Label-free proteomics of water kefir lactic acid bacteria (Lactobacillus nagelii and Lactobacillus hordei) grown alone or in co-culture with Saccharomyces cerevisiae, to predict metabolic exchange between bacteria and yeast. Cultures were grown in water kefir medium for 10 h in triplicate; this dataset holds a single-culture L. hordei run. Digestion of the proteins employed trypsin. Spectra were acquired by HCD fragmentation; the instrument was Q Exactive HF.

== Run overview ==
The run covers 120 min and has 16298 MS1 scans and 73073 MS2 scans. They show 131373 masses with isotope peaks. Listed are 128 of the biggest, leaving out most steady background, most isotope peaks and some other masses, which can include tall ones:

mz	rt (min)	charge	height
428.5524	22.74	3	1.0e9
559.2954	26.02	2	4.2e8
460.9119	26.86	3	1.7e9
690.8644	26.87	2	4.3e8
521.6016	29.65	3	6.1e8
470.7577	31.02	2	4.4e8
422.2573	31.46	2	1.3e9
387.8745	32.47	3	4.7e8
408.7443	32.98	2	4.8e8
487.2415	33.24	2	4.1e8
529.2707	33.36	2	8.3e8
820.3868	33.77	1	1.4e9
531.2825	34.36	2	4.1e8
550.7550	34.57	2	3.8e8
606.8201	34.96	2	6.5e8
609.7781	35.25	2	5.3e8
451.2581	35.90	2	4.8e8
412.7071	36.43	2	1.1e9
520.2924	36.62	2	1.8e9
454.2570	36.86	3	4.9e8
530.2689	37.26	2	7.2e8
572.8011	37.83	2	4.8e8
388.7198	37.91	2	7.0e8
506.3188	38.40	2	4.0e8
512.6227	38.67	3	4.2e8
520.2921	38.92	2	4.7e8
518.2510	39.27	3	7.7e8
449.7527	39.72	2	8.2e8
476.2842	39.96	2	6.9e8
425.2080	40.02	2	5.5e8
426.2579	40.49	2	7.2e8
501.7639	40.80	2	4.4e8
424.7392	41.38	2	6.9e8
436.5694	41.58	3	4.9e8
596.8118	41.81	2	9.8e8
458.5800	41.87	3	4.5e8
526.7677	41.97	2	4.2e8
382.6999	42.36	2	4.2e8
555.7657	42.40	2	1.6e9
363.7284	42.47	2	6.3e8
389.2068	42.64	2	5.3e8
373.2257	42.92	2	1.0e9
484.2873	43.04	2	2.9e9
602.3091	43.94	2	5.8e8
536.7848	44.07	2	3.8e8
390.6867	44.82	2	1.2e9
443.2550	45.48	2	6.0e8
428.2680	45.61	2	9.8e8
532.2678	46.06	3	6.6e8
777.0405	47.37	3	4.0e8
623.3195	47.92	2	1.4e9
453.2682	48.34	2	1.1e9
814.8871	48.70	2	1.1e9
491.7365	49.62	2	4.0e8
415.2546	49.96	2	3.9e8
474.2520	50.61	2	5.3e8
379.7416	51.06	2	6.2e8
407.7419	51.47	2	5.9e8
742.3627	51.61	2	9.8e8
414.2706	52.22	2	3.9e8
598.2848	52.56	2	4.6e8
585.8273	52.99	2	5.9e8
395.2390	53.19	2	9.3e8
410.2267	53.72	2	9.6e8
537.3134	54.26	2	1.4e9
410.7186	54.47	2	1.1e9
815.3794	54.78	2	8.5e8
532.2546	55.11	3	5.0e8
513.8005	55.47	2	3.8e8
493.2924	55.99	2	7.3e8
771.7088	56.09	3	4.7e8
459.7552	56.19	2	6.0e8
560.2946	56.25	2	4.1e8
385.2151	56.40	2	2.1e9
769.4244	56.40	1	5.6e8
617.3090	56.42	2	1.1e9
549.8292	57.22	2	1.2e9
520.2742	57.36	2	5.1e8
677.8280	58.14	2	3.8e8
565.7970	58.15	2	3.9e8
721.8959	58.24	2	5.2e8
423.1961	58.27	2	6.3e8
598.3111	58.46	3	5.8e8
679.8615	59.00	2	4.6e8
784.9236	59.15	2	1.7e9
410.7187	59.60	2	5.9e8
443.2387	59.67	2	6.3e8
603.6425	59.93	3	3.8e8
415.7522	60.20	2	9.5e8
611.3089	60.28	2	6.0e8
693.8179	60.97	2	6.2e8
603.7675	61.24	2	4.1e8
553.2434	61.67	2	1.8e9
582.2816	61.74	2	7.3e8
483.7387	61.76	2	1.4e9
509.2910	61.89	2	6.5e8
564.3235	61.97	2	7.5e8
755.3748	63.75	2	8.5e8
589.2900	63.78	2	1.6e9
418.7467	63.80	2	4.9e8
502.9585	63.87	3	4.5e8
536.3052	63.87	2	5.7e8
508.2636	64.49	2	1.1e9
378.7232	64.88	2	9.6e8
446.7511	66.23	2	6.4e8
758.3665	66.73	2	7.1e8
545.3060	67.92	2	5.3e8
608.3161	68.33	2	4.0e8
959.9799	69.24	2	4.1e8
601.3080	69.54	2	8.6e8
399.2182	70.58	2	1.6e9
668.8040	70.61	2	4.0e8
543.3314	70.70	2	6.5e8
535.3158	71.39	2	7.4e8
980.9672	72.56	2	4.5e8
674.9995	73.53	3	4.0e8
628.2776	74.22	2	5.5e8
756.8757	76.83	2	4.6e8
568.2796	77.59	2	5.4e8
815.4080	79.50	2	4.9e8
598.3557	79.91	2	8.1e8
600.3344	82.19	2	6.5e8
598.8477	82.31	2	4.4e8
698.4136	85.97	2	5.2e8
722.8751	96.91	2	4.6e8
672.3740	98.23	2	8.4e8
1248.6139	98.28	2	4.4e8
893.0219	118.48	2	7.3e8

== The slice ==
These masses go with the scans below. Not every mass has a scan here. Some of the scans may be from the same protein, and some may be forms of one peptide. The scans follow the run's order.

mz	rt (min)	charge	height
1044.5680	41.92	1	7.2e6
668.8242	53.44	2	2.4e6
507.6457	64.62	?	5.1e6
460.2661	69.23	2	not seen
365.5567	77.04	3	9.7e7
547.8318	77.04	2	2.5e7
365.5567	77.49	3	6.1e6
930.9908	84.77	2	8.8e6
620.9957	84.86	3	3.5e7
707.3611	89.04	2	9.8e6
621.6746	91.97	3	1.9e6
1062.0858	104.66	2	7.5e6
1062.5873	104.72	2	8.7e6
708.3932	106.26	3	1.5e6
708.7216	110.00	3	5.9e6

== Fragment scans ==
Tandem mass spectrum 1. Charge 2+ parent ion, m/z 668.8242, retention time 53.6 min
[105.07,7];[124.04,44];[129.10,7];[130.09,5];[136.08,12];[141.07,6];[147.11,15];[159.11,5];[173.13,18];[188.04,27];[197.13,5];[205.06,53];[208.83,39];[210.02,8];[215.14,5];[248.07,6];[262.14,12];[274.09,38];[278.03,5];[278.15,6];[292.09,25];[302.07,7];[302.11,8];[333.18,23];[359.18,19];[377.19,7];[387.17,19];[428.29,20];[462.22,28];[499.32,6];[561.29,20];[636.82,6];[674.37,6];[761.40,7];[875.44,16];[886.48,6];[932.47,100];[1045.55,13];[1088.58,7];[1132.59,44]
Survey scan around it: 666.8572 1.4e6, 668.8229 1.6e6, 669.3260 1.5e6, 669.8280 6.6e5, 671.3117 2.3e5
Possible identities:
1. GM[+15.9949]SIGNSLVEADK | 99%
Protein: Phosphoglycerate kinase (pgk, A0A3Q8C902, Liquorilactobacillus hordei)
What each peak is: 129.10 y1-H2O, 130.09 y1-NH3, 141.07 b2-CH4SO, 147.11 y1, 205.06 b2, 262.14 y2, 274.09 b3-H2O, 292.09 b3, 333.18 y3, 387.17 b4-H2O, 462.22 y4, 561.29 y5, 636.82 prec-CH4SO 2+, 674.37 y6, 761.40 y7, 932.47 y9, 1045.55 y10, 1132.59 y11

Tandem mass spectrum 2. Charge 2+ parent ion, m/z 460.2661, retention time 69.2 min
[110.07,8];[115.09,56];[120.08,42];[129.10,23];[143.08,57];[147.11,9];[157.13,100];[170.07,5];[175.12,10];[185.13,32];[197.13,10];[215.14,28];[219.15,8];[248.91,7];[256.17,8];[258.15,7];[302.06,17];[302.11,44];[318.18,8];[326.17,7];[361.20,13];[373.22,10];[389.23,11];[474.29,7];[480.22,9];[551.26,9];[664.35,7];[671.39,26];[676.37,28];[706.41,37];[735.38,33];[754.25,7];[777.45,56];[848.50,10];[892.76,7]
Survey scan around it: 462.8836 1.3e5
Possible identities:
1. AAAGFLLEK | 99%
Protein: Phosphoglycerate kinase (pgk, A0A3Q8C902, Liquorilactobacillus hordei)
What each peak is: 115.09 a2, 120.08 F immonium, 129.10 y1-H2O, 143.08 b2, 147.11 y1, 258.15 y2-H2O, 318.18 internal GFL, 706.41 y6, 777.45 y7

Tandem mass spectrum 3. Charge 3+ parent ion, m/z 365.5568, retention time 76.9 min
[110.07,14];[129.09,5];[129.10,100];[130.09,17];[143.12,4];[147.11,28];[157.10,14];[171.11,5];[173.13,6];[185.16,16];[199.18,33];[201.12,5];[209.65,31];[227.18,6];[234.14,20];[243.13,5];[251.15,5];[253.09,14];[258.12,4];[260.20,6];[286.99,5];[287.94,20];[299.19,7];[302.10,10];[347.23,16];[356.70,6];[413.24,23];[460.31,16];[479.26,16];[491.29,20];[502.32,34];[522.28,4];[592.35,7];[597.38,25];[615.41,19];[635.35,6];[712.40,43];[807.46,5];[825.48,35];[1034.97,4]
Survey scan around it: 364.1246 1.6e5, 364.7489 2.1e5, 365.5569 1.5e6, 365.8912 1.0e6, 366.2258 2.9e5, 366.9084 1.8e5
Possible identities:
1. IGVIDHLLSK | 99%
Protein: Phosphoglycerate kinase (pgk, A0A3Q8C902, Liquorilactobacillus hordei)
What each peak is: 110.07 H immonium, 129.10 y1-H2O, 130.09 y1-NH3, 143.12 a2, 147.11 y1, 157.10 internal GV, 171.11 b2, 173.13 internal LS-CO, 199.18 internal LL-CO, 201.12 internal LS, 227.18 internal LL, 234.14 y2, 251.15 internal HL, 253.09 internal DH, 299.19 y5 2+, 347.23 y3, 413.24 y7 2+, 460.31 y4, 479.26 internal IDHL, 491.29 y9 2+, 597.38 y5, 635.35 b6, 712.40 y6, 825.48 y7

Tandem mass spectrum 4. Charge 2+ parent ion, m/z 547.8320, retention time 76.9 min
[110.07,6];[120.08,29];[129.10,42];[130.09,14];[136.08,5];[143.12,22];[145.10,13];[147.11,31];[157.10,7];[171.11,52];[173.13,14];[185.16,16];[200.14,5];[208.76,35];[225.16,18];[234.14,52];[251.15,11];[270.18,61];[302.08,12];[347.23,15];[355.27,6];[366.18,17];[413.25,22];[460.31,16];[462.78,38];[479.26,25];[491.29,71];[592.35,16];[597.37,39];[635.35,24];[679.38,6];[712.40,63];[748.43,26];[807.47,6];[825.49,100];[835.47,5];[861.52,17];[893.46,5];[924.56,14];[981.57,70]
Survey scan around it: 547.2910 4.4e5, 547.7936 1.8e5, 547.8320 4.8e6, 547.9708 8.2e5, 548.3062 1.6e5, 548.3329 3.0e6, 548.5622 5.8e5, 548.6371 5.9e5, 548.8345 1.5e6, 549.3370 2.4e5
Same neutral mass as scan 3, at another charge and at about the same time. Shared peaks include that scan's y2, y3, y4, y5, y6, y7, y7 2+ and y9 2+.
Possible identities:
1. IGVIDHLLSK | 99%
Protein: Phosphoglycerate kinase (pgk, A0A3Q8C902, Liquorilactobacillus hordei)
What each peak is: 110.07 H immonium, 129.10 y1-H2O, 130.09 y1-NH3, 143.12 a2, 147.11 y1, 157.10 internal GV, 171.11 b2, 234.14 y2, 251.15 internal HL, 270.18 b3, 347.23 y3, 366.18 internal IDH, 413.25 y7 2+, 460.31 y4, 462.78 y8 2+, 479.26 internal IDHL, 491.29 y9 2+, 597.37 y5, 635.35 b6, 712.40 y6, 748.43 b7, 807.47 y7-H2O, 825.49 y7, 861.52 b8, 924.56 y8, 981.57 y9

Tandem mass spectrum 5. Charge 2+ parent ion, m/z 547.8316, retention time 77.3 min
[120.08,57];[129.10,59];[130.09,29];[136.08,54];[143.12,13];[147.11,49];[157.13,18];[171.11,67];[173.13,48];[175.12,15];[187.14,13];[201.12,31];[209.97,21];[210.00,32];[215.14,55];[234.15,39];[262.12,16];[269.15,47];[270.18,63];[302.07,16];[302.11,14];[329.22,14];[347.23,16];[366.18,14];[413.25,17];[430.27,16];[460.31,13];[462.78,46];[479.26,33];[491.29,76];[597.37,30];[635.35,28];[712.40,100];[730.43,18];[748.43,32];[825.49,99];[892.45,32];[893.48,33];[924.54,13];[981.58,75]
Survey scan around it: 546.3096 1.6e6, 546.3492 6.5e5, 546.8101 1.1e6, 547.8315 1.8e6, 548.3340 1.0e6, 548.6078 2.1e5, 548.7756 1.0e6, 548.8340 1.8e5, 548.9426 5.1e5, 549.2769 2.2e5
The same neutral mass as scan 3, in a different charge state and at about the same time. The peaks in common include that scan's y2, y3, y4, y5, y6, y7, y7 2+ and y9 2+.
Possible identities:
1. IGVIDHLLSK | 99%
Protein: Phosphoglycerate kinase (pgk, A0A3Q8C902, Liquorilactobacillus hordei)
What each peak is: 129.10 y1-H2O, 130.09 y1-NH3, 143.12 a2, 147.11 y1, 171.11 b2, 173.13 internal LS-CO, 201.12 internal LS, 234.15 y2, 270.18 b3, 347.23 y3, 366.18 internal IDH, 413.25 y7 2+, 460.31 y4, 462.78 y8 2+, 479.26 internal IDHL, 491.29 y9 2+, 597.37 y5, 635.35 b6, 712.40 y6, 730.43 b7-H2O, 748.43 b7, 825.49 y7, 981.58 y9

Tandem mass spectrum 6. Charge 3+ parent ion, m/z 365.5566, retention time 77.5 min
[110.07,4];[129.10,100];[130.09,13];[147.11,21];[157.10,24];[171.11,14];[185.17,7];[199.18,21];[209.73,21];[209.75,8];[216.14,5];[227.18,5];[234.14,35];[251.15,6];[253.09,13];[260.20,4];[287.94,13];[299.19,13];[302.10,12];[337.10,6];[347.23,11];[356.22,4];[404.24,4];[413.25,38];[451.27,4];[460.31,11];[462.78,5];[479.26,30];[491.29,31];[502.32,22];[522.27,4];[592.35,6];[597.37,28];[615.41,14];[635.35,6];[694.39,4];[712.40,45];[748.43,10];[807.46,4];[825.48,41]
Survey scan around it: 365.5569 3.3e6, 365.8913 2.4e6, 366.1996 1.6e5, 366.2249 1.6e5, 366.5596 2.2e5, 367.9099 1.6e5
The same precursor as scan 3. Shared peaks include that scan's y3, y4, y5, y5 2+, y6, y7, y7 2+ and y9 2+.
Possible identities:
1. IGVIDHLLSK | 99%
Protein: Phosphoglycerate kinase (pgk, A0A3Q8C902, Liquorilactobacillus hordei)
What each peak is: 110.07 H immonium, 129.10 y1-H2O, 130.09 y1-NH3, 147.11 y1, 157.10 internal GV, 171.11 b2, 199.18 internal LL-CO, 216.14 y2-H2O, 227.18 internal LL, 234.14 y2, 251.15 internal HL, 253.09 internal DH, 299.19 y5 2+, 347.23 y3, 404.24 y7-H2O 2+, 413.25 y7 2+, 451.27 internal HLLS, 460.31 y4, 462.78 y8 2+, 479.26 internal IDHL, 491.29 y9 2+, 597.37 y5, 635.35 b6, 694.39 y6-H2O, 712.40 y6, 748.43 b7, 807.46 y7-H2O, 825.48 y7

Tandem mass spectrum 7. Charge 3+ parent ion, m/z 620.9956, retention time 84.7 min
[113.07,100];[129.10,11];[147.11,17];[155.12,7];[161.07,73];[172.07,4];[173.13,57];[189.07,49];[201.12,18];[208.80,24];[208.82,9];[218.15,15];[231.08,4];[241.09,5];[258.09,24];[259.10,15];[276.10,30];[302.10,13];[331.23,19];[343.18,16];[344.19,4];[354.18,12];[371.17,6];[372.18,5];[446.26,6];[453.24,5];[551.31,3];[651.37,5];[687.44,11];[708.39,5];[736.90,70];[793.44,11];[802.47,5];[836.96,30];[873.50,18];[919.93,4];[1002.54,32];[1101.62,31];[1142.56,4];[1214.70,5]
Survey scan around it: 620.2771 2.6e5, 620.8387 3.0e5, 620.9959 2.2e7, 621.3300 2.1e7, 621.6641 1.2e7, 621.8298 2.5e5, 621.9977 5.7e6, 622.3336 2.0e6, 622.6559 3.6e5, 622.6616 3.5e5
Possible identities:
1. GMSIGNSLVEADKIDLAK | 99%
Protein: Phosphoglycerate kinase (pgk, A0A3Q8C902, Liquorilactobacillus hordei)
What each peak is: 129.10 y1-H2O, 147.11 y1, 161.07 a2, 172.07 internal GN, 189.07 b2, 201.12 y2-NH3, 218.15 y2, 241.09 internal GNS-H2O, 258.09 b3-H2O, 259.10 internal GNS, 276.10 b3, 331.23 y3, 371.17 b4-H2O, 446.26 y4, 551.31 y10 2+, 651.37 y12 2+, 687.44 y6, 708.39 y13 2+, 736.90 y14 2+, 793.44 y15 2+, 802.47 y7, 836.96 y16 2+, 873.50 y8, 1002.54 y9, 1101.62 y10, 1214.70 y11

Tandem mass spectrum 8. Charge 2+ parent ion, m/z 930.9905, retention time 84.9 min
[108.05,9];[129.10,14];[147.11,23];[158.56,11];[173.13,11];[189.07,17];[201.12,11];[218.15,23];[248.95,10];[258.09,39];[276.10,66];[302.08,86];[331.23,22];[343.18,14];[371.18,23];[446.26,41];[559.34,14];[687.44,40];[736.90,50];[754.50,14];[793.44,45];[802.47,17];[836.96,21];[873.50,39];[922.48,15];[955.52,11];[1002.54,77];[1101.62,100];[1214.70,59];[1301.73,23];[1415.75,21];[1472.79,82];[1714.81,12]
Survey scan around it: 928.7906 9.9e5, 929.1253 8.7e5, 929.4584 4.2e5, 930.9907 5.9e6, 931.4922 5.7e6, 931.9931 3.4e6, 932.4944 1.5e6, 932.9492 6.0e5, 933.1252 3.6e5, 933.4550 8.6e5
The same neutral mass as scan 7, in a different charge state and at about the same time. Recurring here: that scan's y7, y8, y9, y10, y11, y14 2+, y15 2+ and y16 2+.
Possible identities:
1. GMSIGNSLVEADKIDLAK | 99%
Protein: Phosphoglycerate kinase (pgk, A0A3Q8C902, Liquorilactobacillus hordei)
What each peak is: 129.10 y1-H2O, 147.11 y1, 189.07 b2, 201.12 y2-NH3, 218.15 y2, 258.09 b3-H2O, 276.10 b3, 331.23 y3, 371.18 b4-H2O, 446.26 y4, 559.34 y5, 687.44 y6, 736.90 y14 2+, 793.44 y15 2+, 802.47 y7, 836.96 y16 2+, 873.50 y8, 922.48 prec-NH3 2+, 1002.54 y9, 1101.62 y10, 1214.70 y11, 1301.73 y12, 1415.75 y13, 1472.79 y14

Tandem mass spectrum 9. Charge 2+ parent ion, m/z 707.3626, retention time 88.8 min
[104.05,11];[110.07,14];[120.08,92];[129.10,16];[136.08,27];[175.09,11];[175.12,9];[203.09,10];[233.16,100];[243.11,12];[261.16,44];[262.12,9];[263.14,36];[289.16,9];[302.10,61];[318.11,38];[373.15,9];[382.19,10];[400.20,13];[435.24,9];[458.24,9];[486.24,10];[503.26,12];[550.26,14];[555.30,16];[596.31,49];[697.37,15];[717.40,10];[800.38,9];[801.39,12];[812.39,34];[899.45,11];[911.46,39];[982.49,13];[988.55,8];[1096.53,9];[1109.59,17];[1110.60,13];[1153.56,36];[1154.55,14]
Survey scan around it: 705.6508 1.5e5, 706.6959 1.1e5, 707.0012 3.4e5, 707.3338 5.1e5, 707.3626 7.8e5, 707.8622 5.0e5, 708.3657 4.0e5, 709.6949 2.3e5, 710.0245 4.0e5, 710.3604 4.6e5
Possible identities:
1. FLGNAVDTPVHPF | 99%
Protein: Phosphoglycerate kinase (pgk, A0A3Q8C902, Liquorilactobacillus hordei)
What each peak is: 110.07 H immonium, 120.08 F immonium, 233.16 a2, 243.11 internal GNA, 261.16 b2, 263.14 y2, 382.19 y3-H2O, 400.20 y3, 435.24 internal TPVH, 486.24 b5-NH3, 503.26 b5, 596.31 y5, 697.37 y6, 800.38 b8-H2O, 801.39 b8-NH3, 812.39 y7, 911.46 y8, 982.49 y9, 1096.53 y10, 1153.56 y11

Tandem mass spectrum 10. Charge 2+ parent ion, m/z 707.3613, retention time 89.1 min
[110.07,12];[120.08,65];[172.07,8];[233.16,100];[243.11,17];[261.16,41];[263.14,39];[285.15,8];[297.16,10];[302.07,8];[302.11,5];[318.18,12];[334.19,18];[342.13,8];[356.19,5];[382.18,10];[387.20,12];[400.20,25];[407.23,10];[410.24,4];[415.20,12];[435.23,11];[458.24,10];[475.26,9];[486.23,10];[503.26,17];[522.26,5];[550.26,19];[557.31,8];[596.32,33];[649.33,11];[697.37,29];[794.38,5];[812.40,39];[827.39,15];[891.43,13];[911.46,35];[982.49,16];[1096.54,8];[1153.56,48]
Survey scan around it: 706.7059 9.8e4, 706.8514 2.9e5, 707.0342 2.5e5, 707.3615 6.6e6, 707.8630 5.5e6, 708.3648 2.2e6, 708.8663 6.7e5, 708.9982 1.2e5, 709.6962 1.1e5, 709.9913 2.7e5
The same precursor as scan 9 and at about the same time. The peaks in common include scan 9's y3, y5, y6, y7, y8, y9, y10 and y11.
Possible identities:
1. FLGNAVDTPVHPF | 99%
Protein: Phosphoglycerate kinase (pgk, A0A3Q8C902, Liquorilactobacillus hordei)
What each peak is: 110.07 H immonium, 120.08 F immonium, 172.07 internal GN, 233.16 a2, 243.11 internal GNA, 261.16 b2, 263.14 y2, 285.15 internal LGN, 318.18 b3, 334.19 internal PVH, 356.19 internal LGNA, 382.18 y3-H2O, 400.20 y3, 415.20 b4-NH3, 435.23 internal TPVH, 486.23 b5-NH3, 503.26 b5, 596.32 y5, 697.37 y6, 794.38 y7-H2O, 812.40 y7, 911.46 y8, 982.49 y9, 1096.54 y10, 1153.56 y11

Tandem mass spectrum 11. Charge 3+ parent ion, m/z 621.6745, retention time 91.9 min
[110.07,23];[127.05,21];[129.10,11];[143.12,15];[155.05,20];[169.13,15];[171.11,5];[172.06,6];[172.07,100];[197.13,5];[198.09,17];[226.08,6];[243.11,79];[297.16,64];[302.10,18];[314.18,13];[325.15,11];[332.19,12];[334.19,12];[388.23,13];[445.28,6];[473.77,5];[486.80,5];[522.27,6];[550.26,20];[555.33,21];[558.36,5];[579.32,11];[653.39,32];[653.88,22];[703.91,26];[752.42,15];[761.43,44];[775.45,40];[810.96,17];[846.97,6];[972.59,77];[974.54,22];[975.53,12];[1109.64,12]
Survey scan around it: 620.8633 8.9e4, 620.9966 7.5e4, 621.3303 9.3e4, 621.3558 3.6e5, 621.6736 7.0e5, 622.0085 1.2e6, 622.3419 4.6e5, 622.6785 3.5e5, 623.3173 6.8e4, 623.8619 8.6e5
Possible identities:
1. GNAVDTPVHPFVAILGGAK | 99%
Protein: Phosphoglycerate kinase (pgk, A0A3Q8C902, Liquorilactobacillus hordei)
What each peak is: 110.07 H immonium, 129.10 y1-H2O, 143.12 internal AV-CO, 155.05 b2-NH3, 169.13 internal PV-CO, 171.11 internal AV, 172.07 b2, 197.13 internal PV, 226.08 b3-NH3, 243.11 b3, 314.18 y4-H2O, 325.15 b4-NH3, 332.19 y4, 334.19 internal PVH, 445.28 y5, 486.80 y10 2+, 555.33 y11 2+, 558.36 y6, 653.39 y13 2+, 703.91 y14 2+, 752.42 y15-H2O 2+, 761.43 y15 2+, 810.96 y16 2+, 972.59 y10, 1109.64 y11

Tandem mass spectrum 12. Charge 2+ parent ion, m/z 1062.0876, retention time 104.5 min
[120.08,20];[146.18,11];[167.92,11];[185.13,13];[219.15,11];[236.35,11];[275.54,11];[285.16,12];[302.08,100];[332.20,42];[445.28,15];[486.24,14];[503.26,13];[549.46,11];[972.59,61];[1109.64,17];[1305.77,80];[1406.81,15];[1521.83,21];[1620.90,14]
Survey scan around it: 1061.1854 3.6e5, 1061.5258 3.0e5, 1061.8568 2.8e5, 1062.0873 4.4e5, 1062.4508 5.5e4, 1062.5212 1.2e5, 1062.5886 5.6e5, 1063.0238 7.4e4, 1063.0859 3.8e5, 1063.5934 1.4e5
Compared with scan 11, the neutral mass is about 260.16 Da heavier. Shared peaks include that scan's y4, y5, y10 and y11. Moved by the same mass: scan 11's b3 to 503.26 (b5 here).
Possible identities:
1. FLGNAVDTPVHPFVAILGGAK | 90%
Protein: Phosphoglycerate kinase (pgk, A0A3Q8C902, Liquorilactobacillus hordei)
What each peak is: 120.08 F immonium, 185.13 internal AI, 285.16 internal LGN, 332.20 y4, 445.28 y5, 486.24 b5-NH3, 503.26 b5, 972.59 y10, 1109.64 y11, 1305.77 y13, 1406.81 y14, 1521.83 y15, 1620.90 y16

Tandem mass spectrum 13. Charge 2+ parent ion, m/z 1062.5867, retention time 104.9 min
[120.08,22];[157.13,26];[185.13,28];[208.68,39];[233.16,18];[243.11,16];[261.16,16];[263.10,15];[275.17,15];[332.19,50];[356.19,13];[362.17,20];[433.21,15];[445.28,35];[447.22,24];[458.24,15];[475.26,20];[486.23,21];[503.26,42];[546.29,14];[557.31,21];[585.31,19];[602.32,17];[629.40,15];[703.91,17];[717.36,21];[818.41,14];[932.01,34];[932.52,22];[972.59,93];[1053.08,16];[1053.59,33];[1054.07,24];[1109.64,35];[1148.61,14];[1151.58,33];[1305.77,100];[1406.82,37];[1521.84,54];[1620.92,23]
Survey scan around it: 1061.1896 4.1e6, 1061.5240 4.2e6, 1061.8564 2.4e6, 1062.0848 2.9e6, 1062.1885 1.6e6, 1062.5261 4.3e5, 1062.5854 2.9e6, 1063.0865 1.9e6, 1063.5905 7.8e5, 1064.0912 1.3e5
Possible identities:
1. FLGNAVDTPVHPFVAILGGAK selected as M+1 | 99%
Protein: Phosphoglycerate kinase (pgk, A0A3Q8C902, Liquorilactobacillus hordei)
What each peak is: 120.08 F immonium, 157.13 internal AI-CO, 185.13 internal AI, 233.16 a2, 243.11 internal GNA, 261.16 b2, 275.17 y3, 332.19 y4, 356.19 internal LGNA, 445.28 y5, 475.26 a5, 486.23 b5-NH3, 503.26 b5, 585.31 b6-NH3, 602.32 b6, 629.40 y7, 703.91 y14 2+, 717.36 b7, 818.41 b8, 932.01 y19 2+, 972.59 y10, 1053.08 prec-H2O 2+, 1053.59 prec-H2O 2+ isotope, 1109.64 y11, 1151.58 b11, 1305.77 y13, 1406.82 y14, 1521.84 y15, 1620.92 y16

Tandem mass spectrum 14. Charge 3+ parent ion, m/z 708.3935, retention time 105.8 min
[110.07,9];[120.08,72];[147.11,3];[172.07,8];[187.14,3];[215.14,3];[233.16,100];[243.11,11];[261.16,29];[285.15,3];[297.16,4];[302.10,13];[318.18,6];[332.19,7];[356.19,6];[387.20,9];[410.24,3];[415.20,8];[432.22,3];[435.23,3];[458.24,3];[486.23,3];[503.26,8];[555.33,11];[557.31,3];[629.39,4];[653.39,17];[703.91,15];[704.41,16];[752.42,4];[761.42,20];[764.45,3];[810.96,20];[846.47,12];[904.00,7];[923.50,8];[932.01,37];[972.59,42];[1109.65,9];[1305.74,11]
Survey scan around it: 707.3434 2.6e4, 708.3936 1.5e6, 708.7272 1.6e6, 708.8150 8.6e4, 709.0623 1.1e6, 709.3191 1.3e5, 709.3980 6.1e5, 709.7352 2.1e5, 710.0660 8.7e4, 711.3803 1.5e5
The same neutral mass as scan 12, in a different charge state. Shared peaks include that scan's b5, y4, y10 and y11.
Possible identities:
1. FLGNAVDTPVHPFVAILGGAK | 99%
Protein: Phosphoglycerate kinase (pgk, A0A3Q8C902, Liquorilactobacillus hordei)
What each peak is: 110.07 H immonium, 120.08 F immonium, 147.11 y1, 172.07 internal GN, 233.16 a2, 243.11 internal GNA, 261.16 b2, 285.15 internal LGN, 318.18 b3, 332.19 y4, 356.19 internal LGNA, 415.20 b4-NH3, 432.22 b4, 435.23 internal TPVH, 486.23 b5-NH3, 503.26 b5, 555.33 y11 2+, 629.39 y7, 653.39 y13 2+, 703.91 y14 2+, 704.41 y14 2+ isotope, 752.42 y15-H2O 2+, 761.42 y15 2+, 810.96 y16 2+, 846.47 y17 2+, 923.50 y19-NH3 2+, 932.01 y19 2+, 972.59 y10, 1109.65 y11

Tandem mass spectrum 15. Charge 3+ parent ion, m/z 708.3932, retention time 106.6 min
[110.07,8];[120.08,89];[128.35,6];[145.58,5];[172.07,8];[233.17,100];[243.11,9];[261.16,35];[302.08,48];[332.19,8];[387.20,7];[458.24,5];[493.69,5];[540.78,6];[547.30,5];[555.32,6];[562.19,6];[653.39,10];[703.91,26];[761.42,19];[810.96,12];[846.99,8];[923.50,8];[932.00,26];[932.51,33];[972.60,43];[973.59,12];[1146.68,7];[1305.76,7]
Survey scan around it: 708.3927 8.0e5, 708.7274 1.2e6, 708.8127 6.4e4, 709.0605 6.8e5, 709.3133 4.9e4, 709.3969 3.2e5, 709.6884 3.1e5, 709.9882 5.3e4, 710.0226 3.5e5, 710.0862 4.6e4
The same precursor as scan 14. Recurring here: scan 14's y4, y10, y11 2+, y13 2+, y14 2+, y15 2+, y16 2+ and y19 2+.
Possible identities:
1. FLGNAVDTPVHPFVAILGGAK | 90%
Protein: Phosphoglycerate kinase (pgk, A0A3Q8C902, Liquorilactobacillus hordei)
What each peak is: 110.07 H immonium, 120.08 F immonium, 172.07 internal GN, 233.17 a2, 243.11 internal GNA, 261.16 b2, 332.19 y4, 555.32 y11 2+, 653.39 y13 2+, 703.91 y14 2+, 761.42 y15 2+, 810.96 y16 2+, 923.50 y19-NH3 2+, 932.00 y19 2+, 972.60 y10, 1305.76 y13

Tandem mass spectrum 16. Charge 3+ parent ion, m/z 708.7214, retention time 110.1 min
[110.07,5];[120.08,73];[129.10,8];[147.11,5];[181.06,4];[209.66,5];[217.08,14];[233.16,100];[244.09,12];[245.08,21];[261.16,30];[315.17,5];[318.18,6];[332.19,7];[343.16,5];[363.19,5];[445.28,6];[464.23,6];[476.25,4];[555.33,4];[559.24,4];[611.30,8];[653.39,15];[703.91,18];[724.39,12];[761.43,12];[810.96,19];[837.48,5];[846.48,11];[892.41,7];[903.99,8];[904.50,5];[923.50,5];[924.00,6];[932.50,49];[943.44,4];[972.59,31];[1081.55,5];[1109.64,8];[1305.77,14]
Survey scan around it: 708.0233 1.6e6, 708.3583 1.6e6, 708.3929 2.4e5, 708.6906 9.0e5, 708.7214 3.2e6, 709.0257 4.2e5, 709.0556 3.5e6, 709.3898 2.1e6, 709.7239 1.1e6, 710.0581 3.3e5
Against scan 12, the neutral mass is about 0.98 Da heavier. Recurring here: scan 12's y4, y5, y10, y11 and y13.
Possible identities:
1. FLGN[+0.9840]AVDTPVHPFVAILGGAK | 99%
Protein: Phosphoglycerate kinase (pgk, A0A3Q8C902, Liquorilactobacillus hordei)
What each peak is: 110.07 H immonium, 120.08 F immonium, 129.10 y1-H2O, 147.11 y1, 217.08 internal DT, 233.16 a2, 244.09 internal GN[+0.9840]A, 261.16 b2, 315.17 y4-NH3, 318.18 b3, 332.19 y4, 343.16 internal GN[+0.9840]AV, 445.28 y5, 555.33 y11 2+, 653.39 y13 2+, 703.91 y14 2+, 761.43 y15 2+, 810.96 y16 2+, 846.48 y17 2+, 903.99 y18 2+, 923.50 y19-H2O 2+, 924.00 y19-H2O 2+ isotope, 932.50 y19 2+, 972.59 y10, 1109.64 y11, 1305.77 y13

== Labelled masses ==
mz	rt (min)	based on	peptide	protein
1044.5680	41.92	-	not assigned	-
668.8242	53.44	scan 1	GM[+15.9949]SIGNSLVEADK	pgk
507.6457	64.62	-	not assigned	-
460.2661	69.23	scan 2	AAAGFLLEK	pgk
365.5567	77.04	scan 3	IGVIDHLLSK	pgk
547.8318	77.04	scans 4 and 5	IGVIDHLLSK	pgk
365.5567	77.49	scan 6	IGVIDHLLSK	pgk
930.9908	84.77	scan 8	GMSIGNSLVEADKIDLAK	pgk
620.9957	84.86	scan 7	GMSIGNSLVEADKIDLAK	pgk
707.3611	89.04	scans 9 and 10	FLGNAVDTPVHPF	pgk
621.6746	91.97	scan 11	GNAVDTPVHPFVAILGGAK	pgk
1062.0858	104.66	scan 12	FLGNAVDTPVHPFVAILGGAK	pgk
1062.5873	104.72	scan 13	FLGNAVDTPVHPFVAILGGAK selected as M+1	pgk
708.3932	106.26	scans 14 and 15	FLGNAVDTPVHPFVAILGGAK	pgk
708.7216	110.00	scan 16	FLGN[+0.9840]AVDTPVHPFVAILGGAK	pgk

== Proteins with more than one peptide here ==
- Scans 1, 2, 3, 4, 5, 6, 7, 8, 9, 10, 11, 12, 13, 14, 15 and 16: 7 peptides of Phosphoglycerate kinase (pgk, A0A3Q8C902, Liquorilactobacillus hordei). These scans cover residues 171-179, 183-203, 208-217 and 236-253 of its 396 residues.